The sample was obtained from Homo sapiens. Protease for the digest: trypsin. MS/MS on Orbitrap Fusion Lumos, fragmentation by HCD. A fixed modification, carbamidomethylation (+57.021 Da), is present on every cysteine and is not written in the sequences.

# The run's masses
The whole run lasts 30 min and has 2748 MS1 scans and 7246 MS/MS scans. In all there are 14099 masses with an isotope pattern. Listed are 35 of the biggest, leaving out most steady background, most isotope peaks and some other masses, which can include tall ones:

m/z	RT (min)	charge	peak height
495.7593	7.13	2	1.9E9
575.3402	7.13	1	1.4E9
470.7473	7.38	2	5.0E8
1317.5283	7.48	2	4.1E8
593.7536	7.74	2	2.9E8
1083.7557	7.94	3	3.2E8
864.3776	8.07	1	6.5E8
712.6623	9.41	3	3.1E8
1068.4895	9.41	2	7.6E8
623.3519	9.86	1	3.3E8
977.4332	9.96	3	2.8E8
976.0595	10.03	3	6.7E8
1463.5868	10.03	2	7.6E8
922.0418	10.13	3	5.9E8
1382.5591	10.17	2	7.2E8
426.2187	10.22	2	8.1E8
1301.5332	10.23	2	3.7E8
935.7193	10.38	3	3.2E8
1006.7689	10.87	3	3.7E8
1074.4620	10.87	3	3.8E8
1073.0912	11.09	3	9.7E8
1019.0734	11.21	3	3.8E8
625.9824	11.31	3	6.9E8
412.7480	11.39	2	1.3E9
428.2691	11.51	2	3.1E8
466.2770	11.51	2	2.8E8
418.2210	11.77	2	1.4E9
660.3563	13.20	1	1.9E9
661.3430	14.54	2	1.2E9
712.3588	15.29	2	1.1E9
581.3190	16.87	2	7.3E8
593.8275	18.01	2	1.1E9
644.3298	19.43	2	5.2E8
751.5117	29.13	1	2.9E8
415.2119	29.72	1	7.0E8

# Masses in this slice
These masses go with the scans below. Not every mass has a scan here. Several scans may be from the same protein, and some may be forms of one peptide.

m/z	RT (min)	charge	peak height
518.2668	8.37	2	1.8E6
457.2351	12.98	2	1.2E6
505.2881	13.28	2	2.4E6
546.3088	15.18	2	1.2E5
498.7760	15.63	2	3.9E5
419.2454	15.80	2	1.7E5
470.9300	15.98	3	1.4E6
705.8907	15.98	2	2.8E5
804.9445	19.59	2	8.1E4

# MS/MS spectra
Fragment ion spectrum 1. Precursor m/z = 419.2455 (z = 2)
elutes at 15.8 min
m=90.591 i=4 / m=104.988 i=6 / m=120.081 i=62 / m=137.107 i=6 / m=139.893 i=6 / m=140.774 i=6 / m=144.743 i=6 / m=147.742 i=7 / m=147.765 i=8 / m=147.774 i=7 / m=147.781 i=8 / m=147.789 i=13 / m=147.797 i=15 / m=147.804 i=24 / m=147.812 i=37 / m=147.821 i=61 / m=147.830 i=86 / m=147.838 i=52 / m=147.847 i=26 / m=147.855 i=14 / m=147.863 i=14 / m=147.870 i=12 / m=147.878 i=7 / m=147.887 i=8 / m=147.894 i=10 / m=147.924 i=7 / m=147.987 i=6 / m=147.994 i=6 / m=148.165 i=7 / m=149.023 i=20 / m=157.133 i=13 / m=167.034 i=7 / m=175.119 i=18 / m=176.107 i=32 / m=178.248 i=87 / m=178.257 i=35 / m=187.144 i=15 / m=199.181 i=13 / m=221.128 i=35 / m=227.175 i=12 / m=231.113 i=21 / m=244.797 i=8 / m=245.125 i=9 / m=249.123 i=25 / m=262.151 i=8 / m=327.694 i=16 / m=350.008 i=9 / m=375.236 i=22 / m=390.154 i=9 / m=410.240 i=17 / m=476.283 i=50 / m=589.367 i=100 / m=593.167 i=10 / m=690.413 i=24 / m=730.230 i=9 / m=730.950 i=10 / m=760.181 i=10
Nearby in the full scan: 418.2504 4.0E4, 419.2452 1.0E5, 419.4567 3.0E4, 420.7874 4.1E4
Assigned peaks: y1+ +R 175.119, y2+ +S 262.151, y3+ +I 375.236, y4+ +T 476.283, y5+ +L 589.367, y6+ +T 690.413, b2+ +FT 249.123, y2-NH3+ 245.125, b2-H2O+ 231.113, a2+ 221.128, p-H2O++ 410.240, F immonium 120.081
Proposed sequence: FTLTISR, 99%

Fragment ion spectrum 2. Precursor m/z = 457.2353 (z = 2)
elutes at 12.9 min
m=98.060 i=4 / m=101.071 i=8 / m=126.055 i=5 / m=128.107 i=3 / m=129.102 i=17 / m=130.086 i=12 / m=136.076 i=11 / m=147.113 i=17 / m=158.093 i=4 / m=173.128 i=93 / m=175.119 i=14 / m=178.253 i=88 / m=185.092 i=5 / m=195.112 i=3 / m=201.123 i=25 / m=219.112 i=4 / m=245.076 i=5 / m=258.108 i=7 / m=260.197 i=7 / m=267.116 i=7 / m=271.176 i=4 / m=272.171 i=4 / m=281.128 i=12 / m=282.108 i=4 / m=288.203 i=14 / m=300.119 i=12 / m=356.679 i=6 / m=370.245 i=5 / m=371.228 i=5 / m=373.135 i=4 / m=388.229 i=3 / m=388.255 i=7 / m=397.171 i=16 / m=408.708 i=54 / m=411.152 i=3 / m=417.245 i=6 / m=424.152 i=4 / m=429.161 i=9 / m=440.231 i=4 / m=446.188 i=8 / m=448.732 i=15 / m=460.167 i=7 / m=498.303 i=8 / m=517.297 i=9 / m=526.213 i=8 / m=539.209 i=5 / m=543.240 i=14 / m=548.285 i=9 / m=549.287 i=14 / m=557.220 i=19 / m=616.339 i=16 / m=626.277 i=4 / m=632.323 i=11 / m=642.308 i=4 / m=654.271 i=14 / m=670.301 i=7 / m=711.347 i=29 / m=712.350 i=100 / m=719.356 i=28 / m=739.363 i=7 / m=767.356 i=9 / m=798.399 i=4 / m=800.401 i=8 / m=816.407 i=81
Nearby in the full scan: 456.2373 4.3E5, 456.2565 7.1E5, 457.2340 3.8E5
Assigned peaks: y1+ +K 147.113, y2+ +L 260.197, y3+ +Q 388.255, y4+ +E 517.297, y5+ +D 632.323, y6+ +S 719.356, y7+ +P 816.407, y7++ 408.708, b2+ +PP 195.112, b4+ +SD 397.171, b5+ +E 526.213, b6+ +Q 654.271, b7+ +L 767.356, y1-H2O+ 129.102, y1-NH3+ 130.086, y3-H2O+ 370.245, y3-NH3+ 371.228, y7-H2O+ 798.399, a6+ 626.277, a7+ 739.363, internal PSD-H2O 282.108, internal PSD 300.119, internal DEQ 373.135, internal PSDE 429.161, internal SDEQ 460.167, internal PSDEQ 557.220, internal PSDEQL 670.301, Q immonium 101.071
Proposed sequence: PPSDEQLK, 99%

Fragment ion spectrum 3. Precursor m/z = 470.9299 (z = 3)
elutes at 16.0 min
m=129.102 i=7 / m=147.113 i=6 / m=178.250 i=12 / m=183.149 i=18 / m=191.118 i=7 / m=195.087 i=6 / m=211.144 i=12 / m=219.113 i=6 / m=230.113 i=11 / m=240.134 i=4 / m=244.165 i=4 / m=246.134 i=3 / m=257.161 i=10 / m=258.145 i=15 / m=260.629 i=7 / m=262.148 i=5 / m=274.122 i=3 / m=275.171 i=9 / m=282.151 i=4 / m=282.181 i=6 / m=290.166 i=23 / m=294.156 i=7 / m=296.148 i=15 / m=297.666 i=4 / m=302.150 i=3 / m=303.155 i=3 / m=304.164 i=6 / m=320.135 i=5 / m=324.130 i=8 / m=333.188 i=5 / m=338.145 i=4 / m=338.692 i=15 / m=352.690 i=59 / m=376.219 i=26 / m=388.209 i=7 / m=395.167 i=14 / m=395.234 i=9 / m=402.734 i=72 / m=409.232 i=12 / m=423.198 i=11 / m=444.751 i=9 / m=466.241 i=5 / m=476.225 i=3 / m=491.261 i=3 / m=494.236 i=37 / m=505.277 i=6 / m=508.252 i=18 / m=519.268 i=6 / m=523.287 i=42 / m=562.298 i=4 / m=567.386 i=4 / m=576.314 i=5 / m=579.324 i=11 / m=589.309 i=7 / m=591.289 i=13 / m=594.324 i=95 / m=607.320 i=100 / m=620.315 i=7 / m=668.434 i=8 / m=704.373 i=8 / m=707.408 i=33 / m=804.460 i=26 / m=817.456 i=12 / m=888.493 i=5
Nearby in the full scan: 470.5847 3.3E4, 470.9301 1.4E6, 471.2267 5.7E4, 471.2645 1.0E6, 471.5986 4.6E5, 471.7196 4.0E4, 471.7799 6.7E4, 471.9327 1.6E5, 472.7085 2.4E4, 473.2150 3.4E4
Assigned peaks: y1+ +K 147.113, y2+ +Q 275.171, y3+ +T 376.219, y4+ +F 523.287, y4++ 262.148, y5+ +A 594.324, y5++ 297.666, y6+ +L 707.408, y7+ +P 804.460, y7++ 402.734, b3+ +VGH 294.156, b4+ +E 423.198, b5+ +A 494.236, b6+ +L 607.320, b6++ 304.164, b7+ +P 704.373, b7++ 352.690, b8+ +L 817.456, b8++ 409.232, b9+ +A 888.493, b9++ 444.751, y2-H2O+ 257.161, y2-NH3+ 258.145, y4-H2O+ 505.277, y5-H2O+ 576.314, b5-H2O+ 476.225, b6-H2O+ 589.309, a2+ 129.102, a5+ 466.241, a6+ 579.324, internal LP-CO 183.149, internal AF-CO 191.118, internal GH 195.087, internal LP 211.144, internal AF 219.113, internal TQ 230.113, internal ALP 282.181, internal HEA-H2O 320.135, internal GHE 324.130, internal HEA 338.145, internal GHEA 395.167
Proposed sequence: VGHEALPLAFTQK, 99%

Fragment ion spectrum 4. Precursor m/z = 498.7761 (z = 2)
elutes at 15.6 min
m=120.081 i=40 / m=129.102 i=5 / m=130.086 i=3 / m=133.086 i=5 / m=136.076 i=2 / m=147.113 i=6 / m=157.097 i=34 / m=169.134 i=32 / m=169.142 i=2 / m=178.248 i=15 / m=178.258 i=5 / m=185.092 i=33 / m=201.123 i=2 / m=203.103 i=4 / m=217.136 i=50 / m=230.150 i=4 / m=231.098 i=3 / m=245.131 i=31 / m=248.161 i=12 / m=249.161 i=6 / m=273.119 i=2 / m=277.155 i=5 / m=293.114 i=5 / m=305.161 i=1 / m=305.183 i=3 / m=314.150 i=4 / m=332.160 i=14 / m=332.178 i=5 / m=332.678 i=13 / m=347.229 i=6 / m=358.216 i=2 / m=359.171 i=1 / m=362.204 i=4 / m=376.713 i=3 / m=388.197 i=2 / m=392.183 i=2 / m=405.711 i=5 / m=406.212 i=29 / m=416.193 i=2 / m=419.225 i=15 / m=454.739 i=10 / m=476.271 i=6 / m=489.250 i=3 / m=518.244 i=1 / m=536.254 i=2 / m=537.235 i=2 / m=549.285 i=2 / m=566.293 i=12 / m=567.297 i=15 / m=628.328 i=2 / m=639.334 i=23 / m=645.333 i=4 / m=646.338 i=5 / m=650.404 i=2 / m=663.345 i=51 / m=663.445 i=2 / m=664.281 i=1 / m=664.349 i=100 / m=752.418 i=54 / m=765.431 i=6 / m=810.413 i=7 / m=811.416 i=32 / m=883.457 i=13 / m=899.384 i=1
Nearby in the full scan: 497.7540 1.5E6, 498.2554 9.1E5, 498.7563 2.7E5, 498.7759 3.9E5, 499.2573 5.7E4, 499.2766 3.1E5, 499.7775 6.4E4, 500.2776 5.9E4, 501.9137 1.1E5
Assigned peaks: none made
Proposed sequence: unknown

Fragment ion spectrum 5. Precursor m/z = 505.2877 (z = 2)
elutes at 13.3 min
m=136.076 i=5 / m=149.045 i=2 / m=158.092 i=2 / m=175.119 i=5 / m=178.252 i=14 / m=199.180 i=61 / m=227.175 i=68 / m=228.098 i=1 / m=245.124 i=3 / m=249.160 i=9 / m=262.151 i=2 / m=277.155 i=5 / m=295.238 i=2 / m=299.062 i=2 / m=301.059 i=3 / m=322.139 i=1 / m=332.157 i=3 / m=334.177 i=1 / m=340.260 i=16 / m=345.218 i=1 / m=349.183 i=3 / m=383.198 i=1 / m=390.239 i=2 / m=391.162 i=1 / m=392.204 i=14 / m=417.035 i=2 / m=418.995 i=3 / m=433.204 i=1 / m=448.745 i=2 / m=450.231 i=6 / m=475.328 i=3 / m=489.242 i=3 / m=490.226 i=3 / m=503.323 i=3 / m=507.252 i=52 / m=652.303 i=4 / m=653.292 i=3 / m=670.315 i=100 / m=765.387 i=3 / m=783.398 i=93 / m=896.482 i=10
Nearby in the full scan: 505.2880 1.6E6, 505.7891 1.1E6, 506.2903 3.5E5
Assigned peaks: y1+ +R 175.119, y6+ 783.398, y6++ 392.204, y7+ +I 896.482, y7++ 448.745, b2+ +LI 227.175, y1-NH3+ 158.092, y6-H2O+ 765.387, y6-H2O++ 383.198, a2+ 199.180, Y immonium 136.076
Proposed sequence: LISETKYR, 25%; LILEHQEK, 15%
The evidence is split between these peptides.

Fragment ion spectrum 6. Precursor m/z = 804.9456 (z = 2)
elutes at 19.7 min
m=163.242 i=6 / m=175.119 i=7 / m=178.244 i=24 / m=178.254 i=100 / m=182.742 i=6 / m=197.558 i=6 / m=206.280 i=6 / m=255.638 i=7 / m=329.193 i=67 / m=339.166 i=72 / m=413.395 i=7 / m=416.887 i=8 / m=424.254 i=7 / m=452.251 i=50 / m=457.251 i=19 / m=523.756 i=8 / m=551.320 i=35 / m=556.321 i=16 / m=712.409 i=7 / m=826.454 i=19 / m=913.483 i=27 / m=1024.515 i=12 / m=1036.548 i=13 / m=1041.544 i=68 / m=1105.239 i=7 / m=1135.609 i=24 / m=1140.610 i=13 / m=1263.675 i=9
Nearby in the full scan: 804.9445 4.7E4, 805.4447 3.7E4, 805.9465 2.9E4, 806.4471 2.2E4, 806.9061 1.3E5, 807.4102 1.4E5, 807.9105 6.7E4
Assigned peaks: y1+ +R 175.119, y3+ +PG 329.193, y4+ +Q 457.251, y5+ +V 556.321, y7+ +GV 712.409, y9+ +GG 826.454, y10+ +S 913.483, y11+ +Q 1041.544, y12+ +V 1140.610, y11-NH3+ 1024.515, b3-NH3+ 339.166, b4-NH3+ 452.251, b5-NH3+ 551.320, b11-NH3+ 1036.548, b12-NH3+ 1135.609, b13-NH3+ 1263.675, internal VVQP 424.254
Proposed sequence: QVQLVQSGGGVVQPGR, 99%

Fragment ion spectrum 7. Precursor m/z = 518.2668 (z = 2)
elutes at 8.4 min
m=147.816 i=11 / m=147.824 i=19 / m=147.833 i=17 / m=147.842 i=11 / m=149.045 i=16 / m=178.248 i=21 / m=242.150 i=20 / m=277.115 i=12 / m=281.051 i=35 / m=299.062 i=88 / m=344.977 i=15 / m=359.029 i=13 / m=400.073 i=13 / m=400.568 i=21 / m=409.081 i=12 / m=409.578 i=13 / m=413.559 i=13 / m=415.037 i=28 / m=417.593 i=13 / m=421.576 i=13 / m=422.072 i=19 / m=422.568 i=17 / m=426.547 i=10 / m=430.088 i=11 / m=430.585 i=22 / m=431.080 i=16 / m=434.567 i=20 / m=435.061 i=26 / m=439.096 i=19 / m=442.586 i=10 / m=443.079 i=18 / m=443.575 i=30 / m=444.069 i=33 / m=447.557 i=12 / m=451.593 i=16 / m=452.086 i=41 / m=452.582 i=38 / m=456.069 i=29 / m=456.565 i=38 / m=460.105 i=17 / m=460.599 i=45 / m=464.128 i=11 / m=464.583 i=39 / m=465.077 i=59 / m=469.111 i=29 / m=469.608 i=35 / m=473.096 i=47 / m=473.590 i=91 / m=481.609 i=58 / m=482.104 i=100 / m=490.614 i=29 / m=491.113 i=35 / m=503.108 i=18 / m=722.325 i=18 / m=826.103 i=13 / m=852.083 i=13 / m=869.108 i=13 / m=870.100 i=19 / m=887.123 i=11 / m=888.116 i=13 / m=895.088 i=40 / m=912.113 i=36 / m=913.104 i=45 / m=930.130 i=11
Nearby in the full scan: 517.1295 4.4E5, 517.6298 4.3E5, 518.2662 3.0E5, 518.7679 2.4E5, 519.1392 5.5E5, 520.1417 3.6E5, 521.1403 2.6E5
Assigned peaks: y6+ 722.325
Proposed sequence: VTITCRASQ, 40%

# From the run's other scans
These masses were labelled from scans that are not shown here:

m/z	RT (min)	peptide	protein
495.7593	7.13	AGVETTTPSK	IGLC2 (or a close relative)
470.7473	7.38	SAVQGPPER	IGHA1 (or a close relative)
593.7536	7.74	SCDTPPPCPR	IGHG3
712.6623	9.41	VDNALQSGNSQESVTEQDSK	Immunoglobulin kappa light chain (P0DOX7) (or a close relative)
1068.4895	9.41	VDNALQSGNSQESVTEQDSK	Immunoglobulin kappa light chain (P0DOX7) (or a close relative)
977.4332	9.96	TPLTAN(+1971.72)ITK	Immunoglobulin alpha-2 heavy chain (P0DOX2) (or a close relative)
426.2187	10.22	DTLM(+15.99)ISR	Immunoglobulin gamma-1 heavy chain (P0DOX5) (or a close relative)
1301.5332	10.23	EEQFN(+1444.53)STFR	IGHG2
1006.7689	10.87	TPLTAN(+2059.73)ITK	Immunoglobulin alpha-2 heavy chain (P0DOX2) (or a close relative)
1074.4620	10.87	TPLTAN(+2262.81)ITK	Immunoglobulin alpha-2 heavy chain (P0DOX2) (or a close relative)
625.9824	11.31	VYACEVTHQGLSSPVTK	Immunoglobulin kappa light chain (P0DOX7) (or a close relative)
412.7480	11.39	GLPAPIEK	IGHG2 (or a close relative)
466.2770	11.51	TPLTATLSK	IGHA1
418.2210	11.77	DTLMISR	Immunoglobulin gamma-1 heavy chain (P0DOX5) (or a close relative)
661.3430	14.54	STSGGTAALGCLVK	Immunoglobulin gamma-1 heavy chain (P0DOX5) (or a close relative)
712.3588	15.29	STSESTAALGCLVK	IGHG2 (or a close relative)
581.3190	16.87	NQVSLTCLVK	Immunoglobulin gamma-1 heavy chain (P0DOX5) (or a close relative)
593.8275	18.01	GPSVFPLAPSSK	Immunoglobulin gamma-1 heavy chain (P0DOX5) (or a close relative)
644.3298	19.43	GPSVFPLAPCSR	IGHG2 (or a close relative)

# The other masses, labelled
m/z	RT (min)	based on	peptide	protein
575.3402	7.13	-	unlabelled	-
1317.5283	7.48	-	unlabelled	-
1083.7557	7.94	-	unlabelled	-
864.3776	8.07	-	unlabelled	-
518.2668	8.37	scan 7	VTITCRASQ (only a guess)	Immunoglobulin kappa light chain (P0DOX7) (or a close relative), if the peptide is right
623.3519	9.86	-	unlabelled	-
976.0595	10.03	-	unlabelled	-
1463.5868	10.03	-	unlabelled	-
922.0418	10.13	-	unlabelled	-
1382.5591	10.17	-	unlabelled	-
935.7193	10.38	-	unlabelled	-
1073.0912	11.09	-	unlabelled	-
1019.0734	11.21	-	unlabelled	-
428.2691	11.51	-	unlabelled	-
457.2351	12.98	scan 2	PPSDEQLK	Immunoglobulin kappa light chain (P0DOX7) (or a close relative)
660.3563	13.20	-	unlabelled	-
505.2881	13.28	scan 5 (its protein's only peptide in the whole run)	LISETKYR (only a guess)	NRAP, if the peptide is right (rests on one peptide)
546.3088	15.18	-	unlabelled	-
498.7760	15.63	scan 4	unlabelled	-
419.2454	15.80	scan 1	FTLTISR	IGKV3-20 (or a close relative)
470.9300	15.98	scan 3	VGHEALPLAFTQK	Immunoglobulin alpha-2 heavy chain (P0DOX2) (or a close relative)
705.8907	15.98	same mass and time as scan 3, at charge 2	VGHEALPLAFTQK	Immunoglobulin alpha-2 heavy chain (P0DOX2) (or a close relative)
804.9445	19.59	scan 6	QVQLVQSGGGVVQPGR	Immunoglobulin gamma-1 heavy chain (P0DOX5)
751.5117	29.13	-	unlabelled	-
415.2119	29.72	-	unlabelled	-